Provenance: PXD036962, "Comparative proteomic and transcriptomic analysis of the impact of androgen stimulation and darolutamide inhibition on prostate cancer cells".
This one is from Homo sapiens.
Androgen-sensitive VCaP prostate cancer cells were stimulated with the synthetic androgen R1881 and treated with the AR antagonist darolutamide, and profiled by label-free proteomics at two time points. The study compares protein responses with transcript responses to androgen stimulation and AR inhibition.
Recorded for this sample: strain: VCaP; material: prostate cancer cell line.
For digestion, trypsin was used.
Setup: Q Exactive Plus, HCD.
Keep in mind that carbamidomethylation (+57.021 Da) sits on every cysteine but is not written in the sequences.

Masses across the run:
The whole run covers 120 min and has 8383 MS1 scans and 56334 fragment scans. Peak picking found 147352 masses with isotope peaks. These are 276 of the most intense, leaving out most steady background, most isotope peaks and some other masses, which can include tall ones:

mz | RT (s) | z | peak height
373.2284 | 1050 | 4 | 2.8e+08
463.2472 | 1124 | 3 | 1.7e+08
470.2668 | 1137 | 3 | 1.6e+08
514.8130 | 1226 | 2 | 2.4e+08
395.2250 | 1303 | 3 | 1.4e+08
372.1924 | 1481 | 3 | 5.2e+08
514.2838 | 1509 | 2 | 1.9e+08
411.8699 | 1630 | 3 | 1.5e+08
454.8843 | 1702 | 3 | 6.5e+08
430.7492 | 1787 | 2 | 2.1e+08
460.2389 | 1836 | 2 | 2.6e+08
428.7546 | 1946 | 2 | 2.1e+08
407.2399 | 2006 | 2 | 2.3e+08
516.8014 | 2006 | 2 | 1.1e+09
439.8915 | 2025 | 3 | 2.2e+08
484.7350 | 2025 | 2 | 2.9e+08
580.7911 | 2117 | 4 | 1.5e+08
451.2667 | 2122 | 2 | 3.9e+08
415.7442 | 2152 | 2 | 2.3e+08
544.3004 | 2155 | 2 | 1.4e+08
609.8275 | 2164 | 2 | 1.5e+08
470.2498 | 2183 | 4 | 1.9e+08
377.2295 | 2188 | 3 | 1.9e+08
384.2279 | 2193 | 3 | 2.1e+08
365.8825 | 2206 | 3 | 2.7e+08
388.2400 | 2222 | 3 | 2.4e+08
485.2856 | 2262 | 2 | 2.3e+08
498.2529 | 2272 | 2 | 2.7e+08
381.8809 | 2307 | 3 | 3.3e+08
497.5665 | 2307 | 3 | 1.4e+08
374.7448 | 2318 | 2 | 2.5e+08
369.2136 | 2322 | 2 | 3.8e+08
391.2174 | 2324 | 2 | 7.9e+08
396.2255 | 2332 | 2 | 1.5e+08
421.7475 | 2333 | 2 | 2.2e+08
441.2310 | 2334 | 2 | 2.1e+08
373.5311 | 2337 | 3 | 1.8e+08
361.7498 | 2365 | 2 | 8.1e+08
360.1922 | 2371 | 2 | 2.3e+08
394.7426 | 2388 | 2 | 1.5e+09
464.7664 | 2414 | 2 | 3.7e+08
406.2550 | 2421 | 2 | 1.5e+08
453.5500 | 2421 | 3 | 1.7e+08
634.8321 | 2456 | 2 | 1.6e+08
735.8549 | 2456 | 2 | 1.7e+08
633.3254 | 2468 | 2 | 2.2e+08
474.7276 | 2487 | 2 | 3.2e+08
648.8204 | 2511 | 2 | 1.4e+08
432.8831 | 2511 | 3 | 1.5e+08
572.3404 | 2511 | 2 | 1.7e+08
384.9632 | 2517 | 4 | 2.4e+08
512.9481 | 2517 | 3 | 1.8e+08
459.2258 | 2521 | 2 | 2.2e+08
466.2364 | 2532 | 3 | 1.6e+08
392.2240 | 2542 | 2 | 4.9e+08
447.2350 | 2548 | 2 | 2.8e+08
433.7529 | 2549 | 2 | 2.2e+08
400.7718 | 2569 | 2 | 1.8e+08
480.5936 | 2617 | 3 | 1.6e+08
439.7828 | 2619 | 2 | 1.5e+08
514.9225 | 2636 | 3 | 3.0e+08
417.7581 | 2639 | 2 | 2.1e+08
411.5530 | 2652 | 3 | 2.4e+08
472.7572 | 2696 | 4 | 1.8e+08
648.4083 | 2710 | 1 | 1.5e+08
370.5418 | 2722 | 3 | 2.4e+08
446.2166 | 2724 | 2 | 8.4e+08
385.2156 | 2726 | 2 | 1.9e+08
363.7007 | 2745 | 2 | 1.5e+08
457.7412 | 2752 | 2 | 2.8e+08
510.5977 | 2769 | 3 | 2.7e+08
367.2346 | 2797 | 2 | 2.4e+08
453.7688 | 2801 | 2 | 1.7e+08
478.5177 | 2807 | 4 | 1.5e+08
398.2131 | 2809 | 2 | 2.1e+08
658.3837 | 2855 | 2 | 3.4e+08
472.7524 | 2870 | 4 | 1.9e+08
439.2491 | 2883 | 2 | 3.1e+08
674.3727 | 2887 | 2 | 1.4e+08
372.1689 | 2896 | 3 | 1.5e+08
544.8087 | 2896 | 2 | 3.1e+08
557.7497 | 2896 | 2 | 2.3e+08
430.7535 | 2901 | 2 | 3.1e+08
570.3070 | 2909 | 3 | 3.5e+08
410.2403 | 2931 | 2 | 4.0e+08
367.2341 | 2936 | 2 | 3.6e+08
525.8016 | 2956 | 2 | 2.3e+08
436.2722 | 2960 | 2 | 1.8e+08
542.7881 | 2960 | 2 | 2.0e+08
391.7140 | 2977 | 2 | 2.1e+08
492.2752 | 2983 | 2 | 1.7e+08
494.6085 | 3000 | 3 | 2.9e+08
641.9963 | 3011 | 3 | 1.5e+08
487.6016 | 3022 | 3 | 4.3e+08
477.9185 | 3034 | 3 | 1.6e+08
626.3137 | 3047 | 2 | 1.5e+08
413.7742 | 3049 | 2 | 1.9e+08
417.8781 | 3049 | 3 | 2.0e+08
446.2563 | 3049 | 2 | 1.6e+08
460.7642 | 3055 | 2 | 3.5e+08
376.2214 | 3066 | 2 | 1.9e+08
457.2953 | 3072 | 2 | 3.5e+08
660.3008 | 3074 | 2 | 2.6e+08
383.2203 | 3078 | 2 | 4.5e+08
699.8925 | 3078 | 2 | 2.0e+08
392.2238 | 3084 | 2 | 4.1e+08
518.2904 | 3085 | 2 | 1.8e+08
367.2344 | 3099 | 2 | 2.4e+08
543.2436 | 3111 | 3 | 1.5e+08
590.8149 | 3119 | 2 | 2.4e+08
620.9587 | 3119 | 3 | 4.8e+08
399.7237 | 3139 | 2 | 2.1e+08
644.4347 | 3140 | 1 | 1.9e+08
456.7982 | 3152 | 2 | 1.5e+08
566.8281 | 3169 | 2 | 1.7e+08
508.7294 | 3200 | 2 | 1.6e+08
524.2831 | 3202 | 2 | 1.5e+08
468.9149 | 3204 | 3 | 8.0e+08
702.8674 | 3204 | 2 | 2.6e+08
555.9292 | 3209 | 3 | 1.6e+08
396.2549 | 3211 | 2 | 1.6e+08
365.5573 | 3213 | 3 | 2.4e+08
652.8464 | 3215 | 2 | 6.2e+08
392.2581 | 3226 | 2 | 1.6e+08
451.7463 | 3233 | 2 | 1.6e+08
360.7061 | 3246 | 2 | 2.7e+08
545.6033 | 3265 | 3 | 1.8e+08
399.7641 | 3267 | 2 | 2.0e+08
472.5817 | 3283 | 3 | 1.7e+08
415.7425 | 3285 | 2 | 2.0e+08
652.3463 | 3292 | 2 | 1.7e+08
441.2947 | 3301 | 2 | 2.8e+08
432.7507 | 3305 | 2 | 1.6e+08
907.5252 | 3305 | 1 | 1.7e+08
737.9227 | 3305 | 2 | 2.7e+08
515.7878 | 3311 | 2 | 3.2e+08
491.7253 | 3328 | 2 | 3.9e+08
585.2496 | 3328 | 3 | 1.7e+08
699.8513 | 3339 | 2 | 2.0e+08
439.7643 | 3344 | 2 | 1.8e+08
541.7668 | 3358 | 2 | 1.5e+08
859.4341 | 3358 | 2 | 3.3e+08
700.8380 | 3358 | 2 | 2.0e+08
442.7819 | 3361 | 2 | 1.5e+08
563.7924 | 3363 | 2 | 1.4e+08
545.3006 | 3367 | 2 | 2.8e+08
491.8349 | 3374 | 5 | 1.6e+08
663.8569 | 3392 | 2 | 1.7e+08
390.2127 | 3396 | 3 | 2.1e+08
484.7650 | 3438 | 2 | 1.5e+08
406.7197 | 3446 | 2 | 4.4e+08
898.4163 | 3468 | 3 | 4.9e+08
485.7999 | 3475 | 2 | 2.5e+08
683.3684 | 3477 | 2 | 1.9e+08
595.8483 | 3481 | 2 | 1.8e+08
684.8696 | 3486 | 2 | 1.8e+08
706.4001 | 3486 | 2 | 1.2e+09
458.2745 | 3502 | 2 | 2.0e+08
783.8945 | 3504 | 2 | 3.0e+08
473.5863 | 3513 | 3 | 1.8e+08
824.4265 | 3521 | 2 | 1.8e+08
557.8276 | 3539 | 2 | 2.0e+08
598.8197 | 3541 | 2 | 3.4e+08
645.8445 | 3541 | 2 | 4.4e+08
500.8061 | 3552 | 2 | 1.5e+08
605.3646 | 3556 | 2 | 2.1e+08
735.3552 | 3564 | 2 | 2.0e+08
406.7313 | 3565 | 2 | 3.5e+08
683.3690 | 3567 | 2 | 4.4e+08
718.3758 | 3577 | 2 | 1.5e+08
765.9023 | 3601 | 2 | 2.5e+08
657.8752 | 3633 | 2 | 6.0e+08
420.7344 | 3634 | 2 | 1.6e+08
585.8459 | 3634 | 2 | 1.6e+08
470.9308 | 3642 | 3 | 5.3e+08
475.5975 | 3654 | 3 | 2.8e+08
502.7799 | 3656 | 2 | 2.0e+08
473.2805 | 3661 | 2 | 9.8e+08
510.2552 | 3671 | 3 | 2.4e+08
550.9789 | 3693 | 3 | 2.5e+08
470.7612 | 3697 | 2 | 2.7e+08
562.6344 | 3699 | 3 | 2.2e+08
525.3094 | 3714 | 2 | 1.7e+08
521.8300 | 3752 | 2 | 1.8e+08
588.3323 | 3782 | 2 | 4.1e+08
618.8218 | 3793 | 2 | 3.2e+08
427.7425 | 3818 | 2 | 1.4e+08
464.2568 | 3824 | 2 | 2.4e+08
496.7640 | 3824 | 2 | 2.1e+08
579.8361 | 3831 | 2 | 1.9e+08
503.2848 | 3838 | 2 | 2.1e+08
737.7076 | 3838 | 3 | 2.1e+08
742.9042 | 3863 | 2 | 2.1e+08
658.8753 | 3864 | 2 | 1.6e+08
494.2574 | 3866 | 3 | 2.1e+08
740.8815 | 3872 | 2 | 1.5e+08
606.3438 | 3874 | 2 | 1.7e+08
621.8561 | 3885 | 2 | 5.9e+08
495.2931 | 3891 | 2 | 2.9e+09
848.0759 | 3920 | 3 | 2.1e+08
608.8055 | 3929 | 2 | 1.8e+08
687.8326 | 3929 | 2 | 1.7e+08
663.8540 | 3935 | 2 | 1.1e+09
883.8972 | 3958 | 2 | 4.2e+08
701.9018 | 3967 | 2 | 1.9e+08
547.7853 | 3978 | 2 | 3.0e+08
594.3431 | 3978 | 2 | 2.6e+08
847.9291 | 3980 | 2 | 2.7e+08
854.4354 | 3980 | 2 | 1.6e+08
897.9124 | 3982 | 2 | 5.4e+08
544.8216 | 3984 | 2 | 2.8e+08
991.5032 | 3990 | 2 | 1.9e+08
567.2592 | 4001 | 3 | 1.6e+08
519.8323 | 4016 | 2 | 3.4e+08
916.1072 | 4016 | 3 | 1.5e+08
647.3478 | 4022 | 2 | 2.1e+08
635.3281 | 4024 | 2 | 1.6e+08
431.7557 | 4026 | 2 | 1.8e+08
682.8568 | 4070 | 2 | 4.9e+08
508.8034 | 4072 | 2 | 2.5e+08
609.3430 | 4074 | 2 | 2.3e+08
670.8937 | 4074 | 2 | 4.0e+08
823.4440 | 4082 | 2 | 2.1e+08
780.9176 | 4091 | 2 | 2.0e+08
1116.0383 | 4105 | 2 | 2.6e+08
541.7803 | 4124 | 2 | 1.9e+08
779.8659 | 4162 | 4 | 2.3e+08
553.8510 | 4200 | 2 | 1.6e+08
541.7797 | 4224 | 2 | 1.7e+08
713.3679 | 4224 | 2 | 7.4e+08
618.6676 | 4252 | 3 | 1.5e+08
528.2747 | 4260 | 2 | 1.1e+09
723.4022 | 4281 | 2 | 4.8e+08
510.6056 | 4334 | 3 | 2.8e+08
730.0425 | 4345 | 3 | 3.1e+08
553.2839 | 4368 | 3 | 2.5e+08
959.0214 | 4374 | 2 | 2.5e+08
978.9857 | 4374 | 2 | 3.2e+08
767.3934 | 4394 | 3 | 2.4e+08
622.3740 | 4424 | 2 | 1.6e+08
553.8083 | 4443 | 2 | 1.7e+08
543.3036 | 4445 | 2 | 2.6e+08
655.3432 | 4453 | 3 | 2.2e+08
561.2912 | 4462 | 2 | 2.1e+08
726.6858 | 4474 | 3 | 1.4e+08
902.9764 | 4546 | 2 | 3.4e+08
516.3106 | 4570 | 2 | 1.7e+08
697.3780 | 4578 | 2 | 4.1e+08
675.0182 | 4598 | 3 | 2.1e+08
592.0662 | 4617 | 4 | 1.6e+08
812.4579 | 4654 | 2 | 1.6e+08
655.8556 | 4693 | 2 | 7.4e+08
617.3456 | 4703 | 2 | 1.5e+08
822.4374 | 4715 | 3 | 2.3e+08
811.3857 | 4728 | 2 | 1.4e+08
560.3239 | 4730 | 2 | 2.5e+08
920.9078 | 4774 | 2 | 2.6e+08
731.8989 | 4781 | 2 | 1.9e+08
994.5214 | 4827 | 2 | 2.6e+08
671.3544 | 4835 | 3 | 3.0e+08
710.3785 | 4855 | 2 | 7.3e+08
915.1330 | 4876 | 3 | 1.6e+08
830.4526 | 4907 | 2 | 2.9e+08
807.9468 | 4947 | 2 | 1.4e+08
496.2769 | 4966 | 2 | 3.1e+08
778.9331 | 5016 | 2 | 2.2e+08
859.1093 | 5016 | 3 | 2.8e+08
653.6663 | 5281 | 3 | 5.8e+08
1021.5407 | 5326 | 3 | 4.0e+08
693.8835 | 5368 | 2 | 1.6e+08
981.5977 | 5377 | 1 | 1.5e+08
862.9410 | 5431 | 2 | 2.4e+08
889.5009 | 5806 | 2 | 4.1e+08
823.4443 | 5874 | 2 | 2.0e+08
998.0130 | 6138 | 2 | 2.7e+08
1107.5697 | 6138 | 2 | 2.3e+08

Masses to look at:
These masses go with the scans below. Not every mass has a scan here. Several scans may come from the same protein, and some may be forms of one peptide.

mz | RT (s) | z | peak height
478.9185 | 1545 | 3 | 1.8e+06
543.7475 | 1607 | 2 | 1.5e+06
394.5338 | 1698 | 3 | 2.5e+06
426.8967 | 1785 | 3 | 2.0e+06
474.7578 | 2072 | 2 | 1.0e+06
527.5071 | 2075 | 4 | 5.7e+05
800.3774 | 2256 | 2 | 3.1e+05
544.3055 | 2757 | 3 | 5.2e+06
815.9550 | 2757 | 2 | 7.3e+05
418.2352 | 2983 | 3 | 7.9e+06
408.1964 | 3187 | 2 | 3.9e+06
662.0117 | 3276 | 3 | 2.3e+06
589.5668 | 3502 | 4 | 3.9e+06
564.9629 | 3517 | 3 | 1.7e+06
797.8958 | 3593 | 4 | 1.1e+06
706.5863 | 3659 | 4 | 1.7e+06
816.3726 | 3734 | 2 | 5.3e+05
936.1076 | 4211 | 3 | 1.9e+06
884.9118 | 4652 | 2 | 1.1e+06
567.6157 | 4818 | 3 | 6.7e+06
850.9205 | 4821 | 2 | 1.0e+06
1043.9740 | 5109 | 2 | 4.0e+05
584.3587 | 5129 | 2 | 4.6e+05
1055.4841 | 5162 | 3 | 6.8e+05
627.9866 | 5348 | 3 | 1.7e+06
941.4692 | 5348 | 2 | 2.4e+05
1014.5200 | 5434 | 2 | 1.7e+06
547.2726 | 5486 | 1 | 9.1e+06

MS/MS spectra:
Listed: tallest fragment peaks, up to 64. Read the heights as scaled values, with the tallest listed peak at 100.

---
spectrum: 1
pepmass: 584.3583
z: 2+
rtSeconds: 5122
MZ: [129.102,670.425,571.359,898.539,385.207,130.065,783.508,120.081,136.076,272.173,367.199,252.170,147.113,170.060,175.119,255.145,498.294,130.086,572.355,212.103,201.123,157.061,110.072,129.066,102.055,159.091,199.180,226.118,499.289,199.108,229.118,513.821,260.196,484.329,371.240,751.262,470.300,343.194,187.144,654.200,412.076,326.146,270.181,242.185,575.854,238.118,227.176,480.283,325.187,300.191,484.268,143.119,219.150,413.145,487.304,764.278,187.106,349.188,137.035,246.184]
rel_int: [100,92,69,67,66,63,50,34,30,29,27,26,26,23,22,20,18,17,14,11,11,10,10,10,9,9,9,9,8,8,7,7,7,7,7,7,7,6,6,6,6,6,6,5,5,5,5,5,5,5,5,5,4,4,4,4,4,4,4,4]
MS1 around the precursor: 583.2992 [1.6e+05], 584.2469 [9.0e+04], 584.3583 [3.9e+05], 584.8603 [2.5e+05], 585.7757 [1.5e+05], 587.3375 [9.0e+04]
Peak assignments: {"175.119": "y1", "187.106": "int VS", "201.123": "int SL", "229.118": "int DI", "242.185": "a2", "252.170": "b2-H2O", "255.145": "y2-NH3", "270.181": "b2", "272.173": "y2", "300.191": "int IVS", "367.199": "b3-H2O", "371.240": "y3", "385.207": "b3", "470.300": "a4", "480.283": "b4-H2O", "484.329": "y4", "498.294": "b4", "513.821": "y9²⁺", "571.359": "y5", "575.854": "precursor-NH3²⁺", "670.425": "y6", "783.508": "y7", "898.539": "y8"}
Best hit: (+27.99)-LKDIVSLVPR [90%]

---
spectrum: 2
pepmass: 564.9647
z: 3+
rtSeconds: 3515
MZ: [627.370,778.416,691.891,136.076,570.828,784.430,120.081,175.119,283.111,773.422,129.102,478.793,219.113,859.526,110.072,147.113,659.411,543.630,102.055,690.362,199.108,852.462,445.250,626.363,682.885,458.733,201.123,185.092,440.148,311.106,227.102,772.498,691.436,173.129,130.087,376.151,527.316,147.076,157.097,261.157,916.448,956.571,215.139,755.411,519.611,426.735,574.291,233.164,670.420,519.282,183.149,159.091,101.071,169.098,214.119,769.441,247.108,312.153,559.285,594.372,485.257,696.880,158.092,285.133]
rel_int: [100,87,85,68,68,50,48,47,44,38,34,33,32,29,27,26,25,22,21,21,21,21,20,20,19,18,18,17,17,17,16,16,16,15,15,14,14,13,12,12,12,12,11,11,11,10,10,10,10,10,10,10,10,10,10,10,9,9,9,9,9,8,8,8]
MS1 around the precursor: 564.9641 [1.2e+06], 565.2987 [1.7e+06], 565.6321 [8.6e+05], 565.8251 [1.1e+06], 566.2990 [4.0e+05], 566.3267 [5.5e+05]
Peak assignments: {"102.055": "E immonium", "136.076": "Y immonium", "158.092": "y1-NH3", "173.129": "int LS-CO", "175.119": "y1", "201.123": "int LS", "214.119": "int NV", "247.108": "b2-CH4SO", "283.111": "a2", "311.106": "b2", "376.151": "b3-CH4SO", "440.148": "b3", "445.250": "y4", "527.316": "y9²⁺", "543.630": "precursor-CH4SO³⁺", "559.285": "precursor-NH3³⁺", "570.828": "y10²⁺", "574.291": "y5", "627.370": "y11²⁺", "682.885": "y12-H2O²⁺", "691.891": "y12²⁺", "773.422": "y13²⁺", "784.430": "y7"}
Best hit: M(+15.99)YELSLRPIEGNVR [99%]
Probably co-isolated: SSPSLTILAGGK, 2+, precursor 565.83. Ions: y1 147.113, y3 261.157, y7 659.411, y9 859.526, y10 956.571

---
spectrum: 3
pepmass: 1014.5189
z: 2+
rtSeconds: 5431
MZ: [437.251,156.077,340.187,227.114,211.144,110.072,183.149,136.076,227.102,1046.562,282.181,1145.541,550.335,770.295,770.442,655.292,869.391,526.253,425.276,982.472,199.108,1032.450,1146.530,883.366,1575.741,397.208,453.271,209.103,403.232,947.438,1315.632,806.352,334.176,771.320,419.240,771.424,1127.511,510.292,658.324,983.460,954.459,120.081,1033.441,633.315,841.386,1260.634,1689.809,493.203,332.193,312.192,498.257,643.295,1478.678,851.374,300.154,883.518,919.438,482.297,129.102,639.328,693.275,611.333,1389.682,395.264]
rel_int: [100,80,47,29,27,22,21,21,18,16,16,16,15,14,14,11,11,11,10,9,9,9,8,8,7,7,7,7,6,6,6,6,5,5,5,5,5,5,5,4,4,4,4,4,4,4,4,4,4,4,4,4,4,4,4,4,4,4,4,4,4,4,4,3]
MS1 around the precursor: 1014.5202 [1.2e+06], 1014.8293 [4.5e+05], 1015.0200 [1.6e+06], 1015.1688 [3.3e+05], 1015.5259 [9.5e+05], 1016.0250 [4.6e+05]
Peak assignments: {"110.072": "H immonium", "136.076": "Y immonium", "156.077": "y1", "183.149": "a2", "199.108": "int PE-CO", "209.103": "y2-H2O", "211.144": "b2", "227.102": "int PE", "227.114": "y2", "282.181": "int PLA", "300.154": "int ELG", "312.192": "a3", "334.176": "int YIG", "340.187": "b3", "395.264": "int LPLA", "397.208": "int PELG", "419.240": "y4-H2O", "425.276": "a4", "437.251": "y4", "453.271": "b4", "482.297": "a5", "510.292": "b5", "526.253": "int PELGE", "550.335": "y5", "655.292": "int PELGEE", "982.472": "b9", "1046.562": "y9", "1145.541": "b10", "1315.632": "b12"}
Best hit: IPELGEEDVYIGYLPLAH [99%]

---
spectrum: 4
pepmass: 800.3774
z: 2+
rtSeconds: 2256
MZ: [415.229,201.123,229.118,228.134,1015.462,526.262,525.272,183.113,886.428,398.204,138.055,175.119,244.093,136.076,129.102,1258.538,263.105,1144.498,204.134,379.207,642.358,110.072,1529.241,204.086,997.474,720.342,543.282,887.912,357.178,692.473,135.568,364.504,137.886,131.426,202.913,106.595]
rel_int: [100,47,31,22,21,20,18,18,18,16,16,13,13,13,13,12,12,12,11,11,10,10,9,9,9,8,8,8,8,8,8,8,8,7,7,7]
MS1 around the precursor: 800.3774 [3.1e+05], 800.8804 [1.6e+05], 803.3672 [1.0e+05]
Peak assignments: {"129.102": "y1-H2O", "201.123": "a2", "204.134": "y2", "228.134": "int LN", "229.118": "b2", "244.093": "int NE", "357.178": "int LNE", "398.204": "y4-NH3", "415.229": "y4", "526.262": "y5-NH3", "543.282": "y5", "642.358": "y6", "886.428": "y8", "997.474": "y9-H2O", "1015.462": "y9", "1144.498": "y10", "1258.538": "y11"}
Best hit: EVLNEEDEVQPNGK [99%]

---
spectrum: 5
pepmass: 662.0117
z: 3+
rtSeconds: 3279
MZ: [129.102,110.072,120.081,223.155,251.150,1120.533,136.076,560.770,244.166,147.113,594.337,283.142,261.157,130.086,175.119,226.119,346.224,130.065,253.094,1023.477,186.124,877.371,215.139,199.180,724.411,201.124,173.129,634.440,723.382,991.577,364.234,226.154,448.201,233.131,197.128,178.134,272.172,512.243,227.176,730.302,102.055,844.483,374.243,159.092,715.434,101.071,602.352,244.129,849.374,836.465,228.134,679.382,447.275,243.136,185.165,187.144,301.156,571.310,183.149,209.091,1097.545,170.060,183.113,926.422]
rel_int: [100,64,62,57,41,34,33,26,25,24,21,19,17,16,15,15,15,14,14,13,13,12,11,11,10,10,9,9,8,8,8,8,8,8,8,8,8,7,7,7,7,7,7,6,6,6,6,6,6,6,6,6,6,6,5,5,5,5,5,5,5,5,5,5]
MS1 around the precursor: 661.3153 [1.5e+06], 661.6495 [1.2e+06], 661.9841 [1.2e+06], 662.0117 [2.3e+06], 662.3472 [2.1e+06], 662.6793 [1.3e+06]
Peak assignments: {"102.055": "E immonium", "110.072": "H immonium", "120.081": "F immonium", "129.102": "y1-H2O", "130.086": "y1-NH3", "147.113": "y1", "159.092": "W immonium", "173.129": "int TV-CO", "183.113": "int TV-H2O", "186.124": "int GK", "187.144": "int IT-CO", "197.128": "int IT-H2O", "199.180": "int II-CO", "201.124": "int TV", "215.139": "int IT", "223.155": "a2", "226.154": "y2-H2O", "227.176": "int II", "244.166": "y2", "251.150": "b2", "346.224": "b3-H2O", "364.234": "b3", "447.275": "b4-H2O", "512.243": "y8²⁺", "560.770": "y9²⁺", "679.382": "b6", "730.302": "int PPTW(+31.99)SE", "926.422": "y7", "1023.477": "y8", "1120.533": "y9"}
Best hit: HIITVDGKPPTW(+31.99)SEFPK [85%]

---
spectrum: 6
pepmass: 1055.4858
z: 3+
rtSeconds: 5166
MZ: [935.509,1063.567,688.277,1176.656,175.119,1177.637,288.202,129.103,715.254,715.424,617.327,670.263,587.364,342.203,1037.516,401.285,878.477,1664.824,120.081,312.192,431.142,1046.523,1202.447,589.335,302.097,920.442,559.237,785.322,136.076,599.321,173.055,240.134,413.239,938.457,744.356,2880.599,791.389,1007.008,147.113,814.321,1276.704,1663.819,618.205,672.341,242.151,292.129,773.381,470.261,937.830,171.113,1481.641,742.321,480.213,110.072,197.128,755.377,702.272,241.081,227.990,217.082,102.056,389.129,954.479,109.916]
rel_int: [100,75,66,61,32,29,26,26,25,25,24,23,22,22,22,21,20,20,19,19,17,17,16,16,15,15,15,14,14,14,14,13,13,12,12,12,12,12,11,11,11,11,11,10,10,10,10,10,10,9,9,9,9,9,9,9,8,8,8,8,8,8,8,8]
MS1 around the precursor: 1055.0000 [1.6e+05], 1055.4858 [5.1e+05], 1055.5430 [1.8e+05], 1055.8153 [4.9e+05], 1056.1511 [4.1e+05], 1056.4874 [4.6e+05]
Peak assignments: {"102.056": "E immonium", "136.076": "Y immonium", "173.055": "b2", "175.119": "y1", "217.082": "int DT", "242.151": "int LQ", "288.202": "y2", "292.129": "int YQ", "302.097": "b3", "389.129": "int GDTD", "401.285": "y3", "431.142": "b4", "559.237": "b5", "587.364": "y4", "618.205": "int PM(+15.99)EED", "670.263": "b6-H2O", "688.277": "b6", "715.254": "int PPM(+15.99)EED", "715.424": "y5", "785.322": "b7", "878.477": "y6", "935.509": "y7", "1063.567": "y8", "1176.656": "y9", "1663.819": "y14", "1664.824": "y14 isotope"}
Best hit: DGEEKEPPM(+15.99)EEDVGDTDVLQGYQWLLR [99%]

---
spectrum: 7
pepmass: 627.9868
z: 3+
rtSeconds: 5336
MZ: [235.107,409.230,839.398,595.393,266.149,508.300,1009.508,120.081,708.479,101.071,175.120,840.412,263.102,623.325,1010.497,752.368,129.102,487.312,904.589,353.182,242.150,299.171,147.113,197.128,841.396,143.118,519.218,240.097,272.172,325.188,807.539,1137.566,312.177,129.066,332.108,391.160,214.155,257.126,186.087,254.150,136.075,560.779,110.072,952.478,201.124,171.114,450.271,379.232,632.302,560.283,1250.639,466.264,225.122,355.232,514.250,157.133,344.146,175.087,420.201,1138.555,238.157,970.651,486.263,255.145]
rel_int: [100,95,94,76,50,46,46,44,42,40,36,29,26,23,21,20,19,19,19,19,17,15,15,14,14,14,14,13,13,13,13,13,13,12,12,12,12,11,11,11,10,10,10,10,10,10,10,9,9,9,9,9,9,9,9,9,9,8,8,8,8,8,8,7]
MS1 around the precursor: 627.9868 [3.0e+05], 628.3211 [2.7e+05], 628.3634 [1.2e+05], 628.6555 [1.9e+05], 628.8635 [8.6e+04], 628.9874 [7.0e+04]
Peak assignments: {"101.071": "Q immonium", "110.072": "H immonium", "120.081": "F immonium", "143.118": "int GI-CO", "171.114": "int GI", "175.120": "y1", "186.087": "int QG", "197.128": "int VP", "201.124": "int IS", "214.155": "int QL-CO", "235.107": "a2", "242.150": "int QL", "257.126": "int QQ", "263.102": "b2", "299.171": "int LQG", "312.177": "y2", "332.108": "int SED", "344.146": "int EDV", "355.232": "int QLL", "391.160": "b3", "409.230": "y3", "420.201": "y7²⁺", "508.300": "y4", "519.218": "b4", "560.283": "y10-H2O²⁺", "560.779": "y10-NH3²⁺", "623.325": "y5", "632.302": "b5", "752.368": "y6", "839.398": "y7", "952.478": "y8", "1009.508": "y9", "1137.566": "y10", "1250.639": "y11"}
Best hit: DFQQLLQGISEDVPHR [99%]

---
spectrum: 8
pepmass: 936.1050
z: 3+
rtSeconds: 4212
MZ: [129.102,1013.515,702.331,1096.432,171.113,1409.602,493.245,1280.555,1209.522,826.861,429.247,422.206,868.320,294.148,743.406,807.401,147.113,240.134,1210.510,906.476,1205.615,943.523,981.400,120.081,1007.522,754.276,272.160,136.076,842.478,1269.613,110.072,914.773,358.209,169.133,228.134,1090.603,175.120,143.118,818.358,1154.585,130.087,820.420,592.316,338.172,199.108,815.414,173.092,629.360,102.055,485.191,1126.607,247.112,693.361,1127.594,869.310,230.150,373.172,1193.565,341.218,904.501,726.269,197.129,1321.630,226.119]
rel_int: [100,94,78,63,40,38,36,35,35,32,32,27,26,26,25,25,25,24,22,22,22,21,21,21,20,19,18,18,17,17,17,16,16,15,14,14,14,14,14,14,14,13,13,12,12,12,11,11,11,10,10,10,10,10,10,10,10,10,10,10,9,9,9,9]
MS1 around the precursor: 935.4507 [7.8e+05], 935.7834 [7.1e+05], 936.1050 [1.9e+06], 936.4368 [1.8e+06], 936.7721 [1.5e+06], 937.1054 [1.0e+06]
Peak assignments: {"102.055": "E immonium", "110.072": "H immonium", "120.081": "F immonium", "129.102": "y1-H2O", "130.087": "y1-NH3", "143.118": "int VA-CO", "147.113": "y1", "171.113": "int VA", "228.134": "int NL", "230.150": "y2-CH4SO", "272.160": "int TVA", "294.148": "y2", "358.209": "y4-CH4SO", "373.172": "int EKD", "422.206": "y4", "429.247": "y5-CH4SO", "493.245": "y5", "592.316": "y6", "629.360": "y7-CH4SO", "693.361": "y7", "743.406": "y8-CH4SO", "754.276": "b6", "807.401": "y8", "826.861": "b14²⁺", "842.478": "y9-CH4SO", "868.320": "b7", "906.476": "y9", "914.773": "precursor-CH4SO³⁺", "943.523": "y10-CH4SO", "981.400": "b8", "1007.522": "y10", "1096.432": "b9", "1154.585": "y11", "1205.615": "y12-CH4SO", "1209.522": "b10", "1269.613": "y12", "1280.555": "b11", "1409.602": "b12"}
Best hit: (-17.03)-QFDQDHNLDLAEKDFTVNTVAGAM(+15.99)K [99%]

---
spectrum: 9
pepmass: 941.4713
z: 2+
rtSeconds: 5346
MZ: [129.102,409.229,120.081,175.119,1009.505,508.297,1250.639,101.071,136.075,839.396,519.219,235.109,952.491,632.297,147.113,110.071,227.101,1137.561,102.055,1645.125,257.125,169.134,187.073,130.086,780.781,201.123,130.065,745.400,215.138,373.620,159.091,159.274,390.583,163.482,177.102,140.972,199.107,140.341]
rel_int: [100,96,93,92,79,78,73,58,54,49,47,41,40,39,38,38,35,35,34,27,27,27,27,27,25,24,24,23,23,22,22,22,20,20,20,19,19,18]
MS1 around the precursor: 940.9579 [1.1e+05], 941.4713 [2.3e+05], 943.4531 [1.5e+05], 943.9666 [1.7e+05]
The same neutral mass as scan 7, at another charge and at about the same time. Recurring here: scan 7's y1, y3, y4, y7, y8, y9, y10 and y11.
Peak assignments: {"101.071": "Q immonium", "102.055": "E immonium", "110.071": "H immonium", "120.081": "F immonium", "175.119": "y1", "201.123": "int IS", "235.109": "a2", "257.125": "int QQ", "409.229": "y3", "508.297": "y4", "519.219": "b4", "632.297": "b5", "839.396": "y7", "952.491": "y8", "1009.505": "y9", "1137.561": "y10", "1250.639": "y11"}
Best hit: DFQQLLQGISEDVPHR [90%]

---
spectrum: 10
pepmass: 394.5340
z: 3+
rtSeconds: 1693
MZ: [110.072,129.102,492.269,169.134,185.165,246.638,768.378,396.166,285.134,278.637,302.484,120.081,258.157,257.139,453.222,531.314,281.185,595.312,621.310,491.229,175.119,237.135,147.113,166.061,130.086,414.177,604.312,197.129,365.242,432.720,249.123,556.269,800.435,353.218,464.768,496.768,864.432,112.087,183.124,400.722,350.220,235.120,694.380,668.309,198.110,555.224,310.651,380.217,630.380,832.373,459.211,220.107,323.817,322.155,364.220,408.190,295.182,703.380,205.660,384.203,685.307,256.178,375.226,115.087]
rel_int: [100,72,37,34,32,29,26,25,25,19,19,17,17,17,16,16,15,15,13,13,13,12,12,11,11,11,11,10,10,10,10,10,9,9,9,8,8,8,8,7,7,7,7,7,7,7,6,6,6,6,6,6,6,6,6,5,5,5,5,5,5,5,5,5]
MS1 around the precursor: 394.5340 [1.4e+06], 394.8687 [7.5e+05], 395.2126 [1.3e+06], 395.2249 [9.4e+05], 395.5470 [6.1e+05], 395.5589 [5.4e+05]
Peak assignments: {"110.072": "H immonium", "112.087": "R-NH3 immonium", "120.081": "F immonium", "175.119": "y1", "185.165": "a2", "246.638": "y4-CH4SO²⁺", "258.157": "y2-CH4SO", "278.637": "y4²⁺", "322.155": "y2", "323.817": "y7³⁺", "350.220": "b3", "384.203": "int VHF", "396.166": "int HFE-H2O", "414.177": "int HFE", "459.211": "y3", "492.269": "y4-CH4SO", "556.269": "y4", "621.310": "y5-CH4SO", "685.307": "y5", "768.378": "y6-CH4SO", "832.373": "y6"}
Best hit: LVHFEPHM(+15.99)R [85%]

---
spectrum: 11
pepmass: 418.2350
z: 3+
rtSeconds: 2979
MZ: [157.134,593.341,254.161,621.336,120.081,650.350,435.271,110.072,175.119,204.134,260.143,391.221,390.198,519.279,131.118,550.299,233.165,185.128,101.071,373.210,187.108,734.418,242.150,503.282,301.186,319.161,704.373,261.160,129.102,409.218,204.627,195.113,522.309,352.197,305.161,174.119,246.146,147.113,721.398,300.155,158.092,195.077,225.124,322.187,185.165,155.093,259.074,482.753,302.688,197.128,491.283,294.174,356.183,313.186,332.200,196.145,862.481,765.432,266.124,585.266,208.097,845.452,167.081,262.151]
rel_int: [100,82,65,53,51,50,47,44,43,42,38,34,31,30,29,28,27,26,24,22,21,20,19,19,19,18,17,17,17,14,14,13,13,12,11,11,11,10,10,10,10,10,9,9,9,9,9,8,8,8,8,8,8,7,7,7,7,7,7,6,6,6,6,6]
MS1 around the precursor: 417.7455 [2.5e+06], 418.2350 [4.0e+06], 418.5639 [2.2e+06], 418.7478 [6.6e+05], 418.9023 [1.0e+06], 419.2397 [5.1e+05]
Peak assignments: {"101.071": "Q immonium", "110.072": "H immonium", "120.081": "F immonium", "157.134": "int IA-CO", "158.092": "y1-NH3", "175.119": "y1", "185.128": "int IA", "187.108": "b3-H2O²⁺", "233.165": "int LF-CO", "242.150": "int QI", "254.161": "b2", "260.143": "b4²⁺", "261.160": "int LF", "266.124": "int HQ", "300.155": "int IAD", "305.161": "y2-NH3", "313.186": "int QIA", "322.187": "y2", "373.210": "b3-H2O", "391.221": "b3", "435.271": "y3", "491.283": "a4", "519.279": "b4", "550.299": "y4", "621.336": "y5", "734.418": "y6", "845.452": "y7-NH3", "862.481": "y7"}
Best hit: RPHQIADLFR [99%]

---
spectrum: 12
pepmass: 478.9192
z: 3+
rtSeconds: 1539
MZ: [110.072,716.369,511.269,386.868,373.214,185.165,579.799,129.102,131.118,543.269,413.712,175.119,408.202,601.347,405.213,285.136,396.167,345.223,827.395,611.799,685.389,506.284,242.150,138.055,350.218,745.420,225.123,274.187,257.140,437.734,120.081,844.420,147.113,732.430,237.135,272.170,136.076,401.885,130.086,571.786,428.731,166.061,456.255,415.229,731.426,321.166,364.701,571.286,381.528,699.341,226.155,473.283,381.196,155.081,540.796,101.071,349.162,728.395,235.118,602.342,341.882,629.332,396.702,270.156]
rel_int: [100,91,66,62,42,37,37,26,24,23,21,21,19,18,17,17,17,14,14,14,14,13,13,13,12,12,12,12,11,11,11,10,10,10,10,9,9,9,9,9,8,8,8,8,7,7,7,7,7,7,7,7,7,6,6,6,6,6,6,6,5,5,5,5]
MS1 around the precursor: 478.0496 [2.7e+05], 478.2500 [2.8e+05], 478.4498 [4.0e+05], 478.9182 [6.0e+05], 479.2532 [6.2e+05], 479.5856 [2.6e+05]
Relative to scan 10, this peptide measures about 253.16 Da heavier. The peaks in common include scan 10's b3 and y1. Shifted by that mass, divided by the ion's charge: scan 10's y4²⁺ to 405.213 (y6²⁺ here), y7³⁺ to 408.202 (y9³⁺ here).
Peak assignments: {"110.072": "H immonium", "120.081": "F immonium", "175.119": "y1", "185.165": "a2", "272.170": "y2", "350.218": "b3", "373.214": "y6-CH4SO²⁺", "396.702": "y6-NH3²⁺", "405.213": "y6²⁺", "408.202": "y9³⁺", "511.269": "y8-CH4SO²⁺", "543.269": "y8²⁺", "579.799": "y9-CH4SO²⁺", "611.799": "y9²⁺", "745.420": "y6-CH4SO"}
Best hit: LVHFEPHM(+15.99)RPR [99%]

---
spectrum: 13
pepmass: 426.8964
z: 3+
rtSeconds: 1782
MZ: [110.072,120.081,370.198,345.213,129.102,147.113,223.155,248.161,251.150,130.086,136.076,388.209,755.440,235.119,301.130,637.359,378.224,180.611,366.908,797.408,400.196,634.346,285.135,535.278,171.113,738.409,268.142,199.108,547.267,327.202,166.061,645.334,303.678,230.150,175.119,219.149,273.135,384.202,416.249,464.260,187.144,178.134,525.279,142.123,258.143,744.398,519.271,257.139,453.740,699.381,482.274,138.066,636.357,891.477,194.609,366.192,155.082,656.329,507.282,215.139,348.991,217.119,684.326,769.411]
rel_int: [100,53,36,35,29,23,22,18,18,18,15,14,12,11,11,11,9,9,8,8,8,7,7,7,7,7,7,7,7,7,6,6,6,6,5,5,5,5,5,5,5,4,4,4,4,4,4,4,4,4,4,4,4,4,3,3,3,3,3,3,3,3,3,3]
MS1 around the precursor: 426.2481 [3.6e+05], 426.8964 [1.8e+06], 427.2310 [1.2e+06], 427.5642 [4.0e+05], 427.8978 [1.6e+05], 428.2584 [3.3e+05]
Peak assignments: {"110.072": "H immonium", "120.081": "F immonium", "129.102": "y1-H2O", "130.086": "y1-NH3", "136.076": "Y immonium", "147.113": "y1", "171.113": "int PT-CO", "194.609": "b3²⁺", "199.108": "int PT", "223.155": "a2", "230.150": "y2-H2O", "235.119": "int HP", "248.161": "y2", "251.150": "b2", "257.139": "int HF-CO", "268.142": "b4²⁺", "273.135": "int YH-CO", "285.135": "int HF", "301.130": "int YH", "327.202": "y3-H2O", "345.213": "y3", "370.198": "b3-H2O", "384.202": "int HFV", "388.209": "b3", "400.196": "int VYH", "464.260": "y4-H2O", "482.274": "y4", "507.282": "a4", "535.278": "b4", "547.267": "int HFVY", "634.346": "b5", "645.334": "y5", "744.398": "y6", "769.411": "a6", "797.408": "b6", "891.477": "y7"}
Best hit: HIHFVYHPTK [99%]

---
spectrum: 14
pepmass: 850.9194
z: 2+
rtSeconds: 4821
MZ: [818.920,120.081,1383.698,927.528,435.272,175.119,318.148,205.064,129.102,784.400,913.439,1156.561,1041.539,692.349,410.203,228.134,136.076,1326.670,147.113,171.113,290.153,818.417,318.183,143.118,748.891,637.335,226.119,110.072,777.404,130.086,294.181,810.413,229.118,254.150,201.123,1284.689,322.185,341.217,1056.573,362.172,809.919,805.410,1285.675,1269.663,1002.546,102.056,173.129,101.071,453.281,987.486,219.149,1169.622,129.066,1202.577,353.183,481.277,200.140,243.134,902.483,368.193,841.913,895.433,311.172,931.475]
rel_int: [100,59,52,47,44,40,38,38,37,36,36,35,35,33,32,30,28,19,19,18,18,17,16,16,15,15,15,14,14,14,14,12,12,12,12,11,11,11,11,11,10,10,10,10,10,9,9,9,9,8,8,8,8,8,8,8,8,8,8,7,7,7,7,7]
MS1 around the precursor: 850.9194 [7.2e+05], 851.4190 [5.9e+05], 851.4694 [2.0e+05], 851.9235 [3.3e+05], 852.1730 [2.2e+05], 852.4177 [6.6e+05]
Peak assignments: {"102.056": "E immonium", "120.081": "F immonium", "143.118": "int GI-CO", "171.113": "int GI", "175.119": "y1", "201.123": "int LD-CO", "205.064": "b2", "228.134": "int GIG", "229.118": "int LD", "254.150": "b3-CH4SO", "290.153": "a3", "311.172": "b4-CH4SO", "318.148": "b3", "322.185": "y2", "341.217": "int IGGL", "368.193": "b5-CH4SO", "435.272": "y3", "481.277": "b6-CH4SO", "637.335": "y5", "692.349": "y12²⁺", "748.891": "y13²⁺", "777.404": "y14²⁺", "784.400": "y6", "818.920": "precursor-CH4SO²⁺", "841.913": "precursor-H2O²⁺", "895.433": "y7-H2O", "913.439": "y7", "1041.539": "y8", "1156.561": "y9", "1202.577": "b12-CH4SO", "1326.670": "y11", "1383.698": "y12"}
Best hit: M(+15.99)GIGGLDKEFSDIFR [99%]

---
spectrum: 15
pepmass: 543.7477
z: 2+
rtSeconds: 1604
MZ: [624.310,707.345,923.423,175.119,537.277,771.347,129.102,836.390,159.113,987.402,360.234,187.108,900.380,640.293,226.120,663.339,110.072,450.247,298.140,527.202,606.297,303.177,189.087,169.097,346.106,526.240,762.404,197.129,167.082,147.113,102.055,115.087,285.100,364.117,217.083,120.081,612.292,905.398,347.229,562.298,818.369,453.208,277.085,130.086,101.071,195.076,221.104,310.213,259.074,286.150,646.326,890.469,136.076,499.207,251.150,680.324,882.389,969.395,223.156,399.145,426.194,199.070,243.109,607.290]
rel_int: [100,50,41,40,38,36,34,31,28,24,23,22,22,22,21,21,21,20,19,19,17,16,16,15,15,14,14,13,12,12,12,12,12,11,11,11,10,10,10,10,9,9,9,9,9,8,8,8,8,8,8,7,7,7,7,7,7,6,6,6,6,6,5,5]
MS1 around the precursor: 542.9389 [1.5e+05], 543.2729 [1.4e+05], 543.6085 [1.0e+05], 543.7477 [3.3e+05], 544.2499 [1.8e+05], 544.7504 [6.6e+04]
Peak assignments: {"101.071": "Q immonium", "102.055": "E immonium", "120.081": "F immonium", "159.113": "a2", "169.097": "b2-H2O", "175.119": "y1", "187.108": "b2", "189.087": "int SE-CO", "199.070": "int SE-H2O", "217.083": "int SE", "259.074": "int EM(+15.99)-H2O", "277.085": "int EM(+15.99)", "286.150": "y2-NH3", "298.140": "b3-H2O", "303.177": "y2", "346.106": "int SEM(+15.99)-H2O", "364.117": "int SEM(+15.99)", "450.247": "y3", "537.277": "y4", "606.297": "y5-H2O", "624.310": "y5", "707.345": "y6-CH4SO", "771.347": "y6", "836.390": "y7-CH4SO", "900.380": "y7", "923.423": "y8-CH4SO"}
Best hit: VSEM(+15.99)SSFQR [99%]
Probably co-isolated: M(+15.99)HNQIPQVTSDGKR, 3+, precursor 542.94. Ions: b2 285.100, y3 360.234, b3 399.145, b4 527.202, y5 562.298, y6 663.339, y8 890.469

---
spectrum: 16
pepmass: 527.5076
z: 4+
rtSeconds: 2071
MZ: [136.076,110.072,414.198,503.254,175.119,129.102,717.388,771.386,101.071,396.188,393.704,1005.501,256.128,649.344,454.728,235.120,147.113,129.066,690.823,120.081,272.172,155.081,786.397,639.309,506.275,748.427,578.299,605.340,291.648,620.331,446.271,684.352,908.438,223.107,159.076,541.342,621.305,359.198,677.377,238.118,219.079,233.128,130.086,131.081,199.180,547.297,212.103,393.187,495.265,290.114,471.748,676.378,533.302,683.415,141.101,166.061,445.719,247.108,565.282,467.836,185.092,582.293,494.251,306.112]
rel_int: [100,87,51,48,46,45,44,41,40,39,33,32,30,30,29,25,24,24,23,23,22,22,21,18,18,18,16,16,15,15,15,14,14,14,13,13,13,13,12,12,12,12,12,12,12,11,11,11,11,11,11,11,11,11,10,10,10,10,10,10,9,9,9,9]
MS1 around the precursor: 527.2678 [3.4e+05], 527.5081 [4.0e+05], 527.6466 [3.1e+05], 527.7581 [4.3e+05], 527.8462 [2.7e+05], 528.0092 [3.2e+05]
Peak assignments: {"101.071": "Q immonium", "110.072": "H immonium", "120.081": "F immonium", "129.066": "int AG", "131.081": "int GT-CO", "136.076": "Y immonium", "155.081": "b2", "159.076": "int GT", "175.119": "y1", "235.120": "int PH", "238.118": "b3-H2O", "256.128": "b3", "272.172": "y2", "396.188": "b5-H2O", "414.198": "b5", "445.719": "y7-H2O²⁺", "454.728": "y7²⁺", "494.251": "y8-H2O²⁺", "503.254": "y8²⁺", "547.297": "y4", "565.282": "y15³⁺", "582.293": "b7", "621.305": "b8-H2O", "639.309": "b8", "684.352": "y5", "690.823": "y11-NH3²⁺", "771.386": "y6", "908.438": "y7", "1005.501": "y8"}
Best hit: PGTTGPAGAQYTPHSHQFPR [99%]

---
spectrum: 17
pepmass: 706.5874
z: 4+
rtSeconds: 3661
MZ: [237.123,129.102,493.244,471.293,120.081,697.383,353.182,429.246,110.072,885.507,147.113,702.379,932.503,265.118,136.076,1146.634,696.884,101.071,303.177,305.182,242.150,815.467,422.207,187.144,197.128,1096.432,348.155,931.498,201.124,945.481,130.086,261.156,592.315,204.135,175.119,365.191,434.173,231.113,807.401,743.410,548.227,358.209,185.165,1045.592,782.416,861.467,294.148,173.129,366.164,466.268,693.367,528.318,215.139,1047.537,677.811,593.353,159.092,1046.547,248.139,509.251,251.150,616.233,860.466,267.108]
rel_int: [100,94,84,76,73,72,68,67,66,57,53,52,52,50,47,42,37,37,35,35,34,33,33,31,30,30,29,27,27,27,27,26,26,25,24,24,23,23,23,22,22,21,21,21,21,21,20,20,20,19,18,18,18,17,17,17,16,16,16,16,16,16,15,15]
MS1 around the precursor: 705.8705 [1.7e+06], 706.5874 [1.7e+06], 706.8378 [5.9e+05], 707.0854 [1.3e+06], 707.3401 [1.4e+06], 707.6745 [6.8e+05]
Relative to scan 8, the neutral mass is about 17.03 Da heavier. The peaks in common include that scan's y1, y2, y4, y5, y6, y7 and y8.
Peak assignments: {"101.071": "a1", "110.072": "H immonium", "120.081": "F immonium", "129.102": "y1-H2O", "130.086": "y1-NH3", "147.113": "y1", "248.139": "a2", "294.148": "y2", "348.155": "y3-NH3", "358.209": "y4-CH4SO", "365.191": "y3", "422.207": "y4", "429.246": "y5-CH4SO", "434.173": "b7-H2O²⁺", "493.244": "y5", "528.318": "y6-CH4SO", "548.227": "b9-H2O²⁺", "592.315": "y6", "616.233": "b5-H2O", "693.367": "y7", "743.410": "y8-CH4SO", "807.401": "y8", "1096.432": "b9-NH3"}
Best hit: QFDQDHNLDLAEKDFTVNTVAGAM(+15.99)K [90%]
Probably co-isolated: TYTIANQFPLNK, 2+, precursor 705.38. Ions: y2 261.156, b2 265.118, b3 366.164, y4 471.293, y7 860.466, y8 931.498

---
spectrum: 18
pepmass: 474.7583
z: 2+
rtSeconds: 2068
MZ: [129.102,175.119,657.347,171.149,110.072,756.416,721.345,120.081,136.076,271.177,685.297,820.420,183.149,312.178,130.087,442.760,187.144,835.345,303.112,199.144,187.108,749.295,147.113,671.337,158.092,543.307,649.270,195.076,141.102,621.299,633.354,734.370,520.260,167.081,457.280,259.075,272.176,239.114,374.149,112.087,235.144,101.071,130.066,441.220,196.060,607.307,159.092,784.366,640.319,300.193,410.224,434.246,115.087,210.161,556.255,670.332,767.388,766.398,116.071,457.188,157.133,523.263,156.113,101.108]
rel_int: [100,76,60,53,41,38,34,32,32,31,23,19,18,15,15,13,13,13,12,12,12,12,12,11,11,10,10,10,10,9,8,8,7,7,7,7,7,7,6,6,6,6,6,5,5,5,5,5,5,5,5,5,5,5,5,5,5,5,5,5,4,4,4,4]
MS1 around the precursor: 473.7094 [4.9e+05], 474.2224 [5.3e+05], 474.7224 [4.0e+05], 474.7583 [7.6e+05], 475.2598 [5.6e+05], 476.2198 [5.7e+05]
Peak assignments: {"101.108": "a1", "112.087": "R-NH3 immonium", "158.092": "y1-NH3", "159.092": "W immonium", "175.119": "y1", "210.161": "b2-H2O", "442.760": "precursor-CH4SO²⁺", "543.307": "y4-CH4SO", "607.307": "y4", "657.347": "y5-CH4SO", "721.345": "y5", "756.416": "y6-CH4SO", "820.420": "y6"}
Best hit: KVNWM(+15.99)VR [99%]

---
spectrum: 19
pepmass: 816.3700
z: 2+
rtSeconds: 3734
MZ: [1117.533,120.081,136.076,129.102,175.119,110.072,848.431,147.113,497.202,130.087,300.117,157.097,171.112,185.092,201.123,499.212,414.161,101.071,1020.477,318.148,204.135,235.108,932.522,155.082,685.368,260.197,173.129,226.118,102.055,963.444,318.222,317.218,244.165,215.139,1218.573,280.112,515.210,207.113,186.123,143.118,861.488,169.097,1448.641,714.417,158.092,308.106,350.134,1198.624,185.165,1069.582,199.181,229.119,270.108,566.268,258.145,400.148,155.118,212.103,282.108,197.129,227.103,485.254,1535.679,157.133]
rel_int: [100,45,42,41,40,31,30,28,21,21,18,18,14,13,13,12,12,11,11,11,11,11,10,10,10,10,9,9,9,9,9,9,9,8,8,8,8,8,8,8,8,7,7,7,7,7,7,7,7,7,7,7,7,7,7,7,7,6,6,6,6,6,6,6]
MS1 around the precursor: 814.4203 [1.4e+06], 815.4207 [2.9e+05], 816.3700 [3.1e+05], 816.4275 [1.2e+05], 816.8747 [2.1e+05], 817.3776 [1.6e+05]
Peak assignments: {"120.081": "F immonium", "136.076": "Y immonium", "155.082": "int PG", "157.097": "a2", "158.092": "y1-NH3", "173.129": "int SL-CO", "175.119": "y1", "185.092": "b2", "201.123": "int SL", "270.108": "int PGD", "282.108": "b3-H2O", "300.117": "b3", "414.161": "b4", "485.254": "y3", "497.202": "b5-H2O", "515.210": "b5", "685.368": "y5", "848.431": "y6", "963.444": "y7", "1020.477": "y8", "1117.533": "y9", "1218.573": "y10"}
Best hit: PSDNTPGDYSLYFR [99%]

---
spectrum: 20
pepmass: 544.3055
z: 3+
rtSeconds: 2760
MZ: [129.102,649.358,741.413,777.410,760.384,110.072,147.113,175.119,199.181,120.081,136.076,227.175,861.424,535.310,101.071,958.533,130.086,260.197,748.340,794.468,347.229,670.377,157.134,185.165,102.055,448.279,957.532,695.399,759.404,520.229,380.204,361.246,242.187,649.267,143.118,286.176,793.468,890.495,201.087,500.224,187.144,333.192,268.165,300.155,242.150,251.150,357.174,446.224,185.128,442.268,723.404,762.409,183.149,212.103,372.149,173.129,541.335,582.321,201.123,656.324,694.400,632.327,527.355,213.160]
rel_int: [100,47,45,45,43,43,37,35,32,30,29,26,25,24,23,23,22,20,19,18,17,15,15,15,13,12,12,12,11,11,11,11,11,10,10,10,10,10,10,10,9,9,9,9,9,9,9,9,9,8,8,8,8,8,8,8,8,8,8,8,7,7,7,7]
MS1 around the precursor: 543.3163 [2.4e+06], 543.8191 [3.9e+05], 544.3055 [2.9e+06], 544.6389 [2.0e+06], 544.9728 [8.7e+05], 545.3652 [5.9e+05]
Peak assignments: {"101.071": "Q immonium", "102.055": "E immonium", "129.102": "y1-H2O", "130.086": "y1-NH3", "147.113": "y1", "242.187": "b2", "260.197": "y2", "300.155": "int EAV", "347.229": "y3", "380.204": "y7-H2O²⁺", "442.268": "b4", "448.279": "y4", "535.310": "y5", "541.335": "b5", "632.327": "y6-NH3", "649.358": "y6", "670.377": "b6", "723.404": "b7-H2O", "741.413": "b7", "760.384": "y7-NH3", "777.410": "y7", "890.495": "y8"}
Best hit: LKEAVEAIQNSTSIK [99%]

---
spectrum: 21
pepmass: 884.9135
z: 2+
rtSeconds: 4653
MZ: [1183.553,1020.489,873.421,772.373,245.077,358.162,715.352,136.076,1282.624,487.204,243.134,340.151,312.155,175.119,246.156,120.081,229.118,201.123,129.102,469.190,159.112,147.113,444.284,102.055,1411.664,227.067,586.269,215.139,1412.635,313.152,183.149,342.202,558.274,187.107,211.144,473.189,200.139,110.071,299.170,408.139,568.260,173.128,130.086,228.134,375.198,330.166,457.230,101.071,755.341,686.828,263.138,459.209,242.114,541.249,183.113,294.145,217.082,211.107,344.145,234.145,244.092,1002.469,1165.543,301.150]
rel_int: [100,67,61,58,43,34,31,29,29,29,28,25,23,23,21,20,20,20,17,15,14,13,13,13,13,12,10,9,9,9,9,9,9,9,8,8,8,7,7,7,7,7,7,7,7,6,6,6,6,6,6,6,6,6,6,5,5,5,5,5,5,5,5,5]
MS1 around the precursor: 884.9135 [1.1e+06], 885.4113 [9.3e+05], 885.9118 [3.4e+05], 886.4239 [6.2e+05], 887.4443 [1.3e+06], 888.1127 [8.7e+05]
Peak assignments: {"102.055": "a1", "120.081": "F immonium", "136.076": "Y immonium", "175.119": "y1", "201.123": "int DI-CO", "215.139": "int IE-CO", "217.082": "a2", "227.067": "b2-H2O", "229.118": "int DI", "243.134": "int IE", "245.077": "b2", "246.156": "y2", "263.138": "int VY", "313.152": "int TGPG", "330.166": "a3", "340.151": "b3-H2O", "342.202": "int IEV", "358.162": "b3", "375.198": "y3", "457.230": "int DIEV", "459.209": "a4", "469.190": "b4-H2O", "487.204": "b4", "558.274": "a5", "568.260": "b5-H2O", "586.269": "b5", "715.352": "y6", "755.341": "y7-NH3", "772.373": "y7", "873.421": "y8", "1020.489": "y9", "1165.543": "y10-H2O", "1183.553": "y10", "1282.624": "y11", "1411.664": "y12"}
Best hit: EDIEVYFTGPGWEAR [99%]

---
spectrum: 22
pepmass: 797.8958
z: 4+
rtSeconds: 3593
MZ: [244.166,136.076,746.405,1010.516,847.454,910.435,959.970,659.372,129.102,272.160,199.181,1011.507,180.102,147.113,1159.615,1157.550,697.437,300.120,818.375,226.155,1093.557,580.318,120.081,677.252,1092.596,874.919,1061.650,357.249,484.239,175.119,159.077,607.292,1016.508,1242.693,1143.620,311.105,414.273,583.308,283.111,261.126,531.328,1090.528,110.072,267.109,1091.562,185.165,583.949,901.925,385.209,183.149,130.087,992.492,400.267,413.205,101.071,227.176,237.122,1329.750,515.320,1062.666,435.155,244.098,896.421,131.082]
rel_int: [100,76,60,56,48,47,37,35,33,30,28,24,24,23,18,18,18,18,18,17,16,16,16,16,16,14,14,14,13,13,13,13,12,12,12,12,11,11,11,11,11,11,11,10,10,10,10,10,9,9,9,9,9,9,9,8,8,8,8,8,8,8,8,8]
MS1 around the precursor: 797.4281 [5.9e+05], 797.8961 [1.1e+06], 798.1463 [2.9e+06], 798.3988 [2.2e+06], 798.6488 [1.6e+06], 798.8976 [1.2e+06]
Peak assignments: {"101.071": "Q immonium", "110.072": "H immonium", "129.102": "y1-H2O", "130.087": "y1-NH3", "131.082": "a2", "136.076": "Y immonium", "147.113": "y1", "159.077": "b2", "226.155": "y2-H2O", "244.166": "y2", "261.126": "int IM(+15.99)", "272.160": "int TGL", "283.111": "int M(+15.99)Y-CO", "300.120": "int PSD", "311.105": "int M(+15.99)Y", "357.249": "y3", "413.205": "int LPSD", "414.273": "y4", "435.155": "b4", "484.239": "int PSDIA", "515.320": "y5", "583.308": "int PSDIAV", "607.292": "b17³⁺", "659.372": "y7", "677.252": "b6", "746.405": "y8", "818.375": "b15²⁺", "847.454": "y9", "874.919": "b16²⁺", "901.925": "b17-NH3²⁺", "910.435": "b17²⁺", "959.970": "b18²⁺", "1010.516": "y10", "1016.508": "b19²⁺", "1093.557": "y11-CH4SO", "1157.550": "y11"}
Best hit: ASM(+15.99)ENQPHSKPLPSDIAVIM(+15.99)YTSGSTGLPK [99%]

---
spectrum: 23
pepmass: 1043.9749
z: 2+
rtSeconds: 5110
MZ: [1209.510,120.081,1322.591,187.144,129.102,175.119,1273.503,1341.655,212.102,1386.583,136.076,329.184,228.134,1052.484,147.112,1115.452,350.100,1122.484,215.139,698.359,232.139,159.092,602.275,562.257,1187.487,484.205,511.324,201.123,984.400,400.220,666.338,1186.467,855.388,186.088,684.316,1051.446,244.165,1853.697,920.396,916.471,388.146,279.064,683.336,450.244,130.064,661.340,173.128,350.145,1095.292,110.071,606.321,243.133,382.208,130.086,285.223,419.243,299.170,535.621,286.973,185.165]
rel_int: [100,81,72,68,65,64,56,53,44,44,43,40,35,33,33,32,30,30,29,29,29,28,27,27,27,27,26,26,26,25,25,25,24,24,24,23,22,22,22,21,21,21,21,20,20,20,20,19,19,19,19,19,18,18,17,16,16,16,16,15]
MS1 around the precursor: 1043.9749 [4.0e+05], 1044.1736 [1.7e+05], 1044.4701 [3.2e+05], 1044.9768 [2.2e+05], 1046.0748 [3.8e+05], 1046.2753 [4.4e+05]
Peak assignments: {"120.081": "F immonium", "175.119": "y1", "187.144": "a2", "215.139": "b2", "299.170": "int LNA", "329.184": "b3", "382.208": "b4-H2O", "388.146": "int NASD", "400.220": "b4", "450.244": "y3", "562.257": "y4-NH3", "602.275": "b6", "683.336": "b7-H2O", "684.316": "b7-NH3", "984.400": "y7", "1051.446": "y8-CH4SO", "1115.452": "y8", "1122.484": "y9-CH4SO", "1186.467": "y9", "1209.510": "y10-CH4SO", "1273.503": "y10", "1322.591": "y11-CH4SO", "1386.583": "y11"}
Best hit: TLNASDVLSAMEEM(+15.99)EFQR [95%]

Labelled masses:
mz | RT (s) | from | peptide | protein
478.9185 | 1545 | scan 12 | LVHFEPHM(+15.99)RPR | MTARC1
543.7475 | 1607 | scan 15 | VSEM(+15.99)SSFQR | ACSL3
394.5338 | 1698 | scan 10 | LVHFEPHM(+15.99)R | MTARC1
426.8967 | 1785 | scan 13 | HIHFVYHPTK | ARHGAP35
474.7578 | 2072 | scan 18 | KVNWM(+15.99)VR | MAN2B1
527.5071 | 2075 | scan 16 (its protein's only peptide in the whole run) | PGTTGPAGAQYTPHSHQFPR | RPTOR (rests on one peptide)
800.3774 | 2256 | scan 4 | EVLNEEDEVQPNGK | ACSL3
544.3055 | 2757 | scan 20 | LKEAVEAIQNSTSIK | CUL4B
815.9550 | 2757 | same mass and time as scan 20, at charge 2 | LKEAVEAIQNSTSIK | CUL4B
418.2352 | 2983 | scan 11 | RPHQIADLFR | MTARC1
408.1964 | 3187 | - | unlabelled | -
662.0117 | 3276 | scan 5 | HIITVDGKPPTW(+31.99)SEFPK | ACSL3
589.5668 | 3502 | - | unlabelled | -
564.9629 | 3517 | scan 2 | M(+15.99)YELSLRPIEGNVR | ARHGAP35
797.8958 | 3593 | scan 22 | ASM(+15.99)ENQPHSKPLPSDIAVIM(+15.99)YTSGSTGLPK | ACSL3
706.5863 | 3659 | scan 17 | QFDQDHNLDLAEKDFTVNTVAGAM(+15.99)K | ARHGAP35
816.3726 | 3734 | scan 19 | PSDNTPGDYSLYFR | RASA1
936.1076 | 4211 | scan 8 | (-17.03)-QFDQDHNLDLAEKDFTVNTVAGAM(+15.99)K | ARHGAP35
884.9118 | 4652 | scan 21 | EDIEVYFTGPGWEAR | RELA
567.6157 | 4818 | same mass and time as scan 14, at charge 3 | M(+15.99)GIGGLDKEFSDIFR | NSF
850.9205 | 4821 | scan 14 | M(+15.99)GIGGLDKEFSDIFR | NSF
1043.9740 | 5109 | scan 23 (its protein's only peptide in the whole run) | TLNASDVLSAMEEM(+15.99)EFQR | POLE3 (rests on one peptide)
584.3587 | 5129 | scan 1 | (+27.99)-LKDIVSLVPR | ACSL3
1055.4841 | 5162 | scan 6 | DGEEKEPPM(+15.99)EEDVGDTDVLQGYQWLLR | INTS1
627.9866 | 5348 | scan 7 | DFQQLLQGISEDVPHR | INTS6
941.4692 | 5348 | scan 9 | DFQQLLQGISEDVPHR | INTS6
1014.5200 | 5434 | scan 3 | IPELGEEDVYIGYLPLAH | ACSL3
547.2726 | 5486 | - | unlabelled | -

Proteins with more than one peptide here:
- Scans 1, 3, 4, 5, 15 and 22: 6 peptides of Fatty acid CoA ligase Acsl3 (ACSL3, O95573). These scans cover residues 109-122, 221-230, 233-249, 266-295, 315-332 and 398-406 of its 720 residues.
- Scans 2, 8, 13 and 17: 3 peptides of Rho GTPase-activating protein 35 (ARHGAP35, Q9NRY4). These scans cover residues 547-556, 632-645 and 1298-1322 of its 1499 residues.
- Scans 10, 11 and 12: 3 peptides of Mitochondrial amidoxime-reducing component 1 (MTARC1, Q5VT66). These scans cover residues 180-200 of its 337 residues.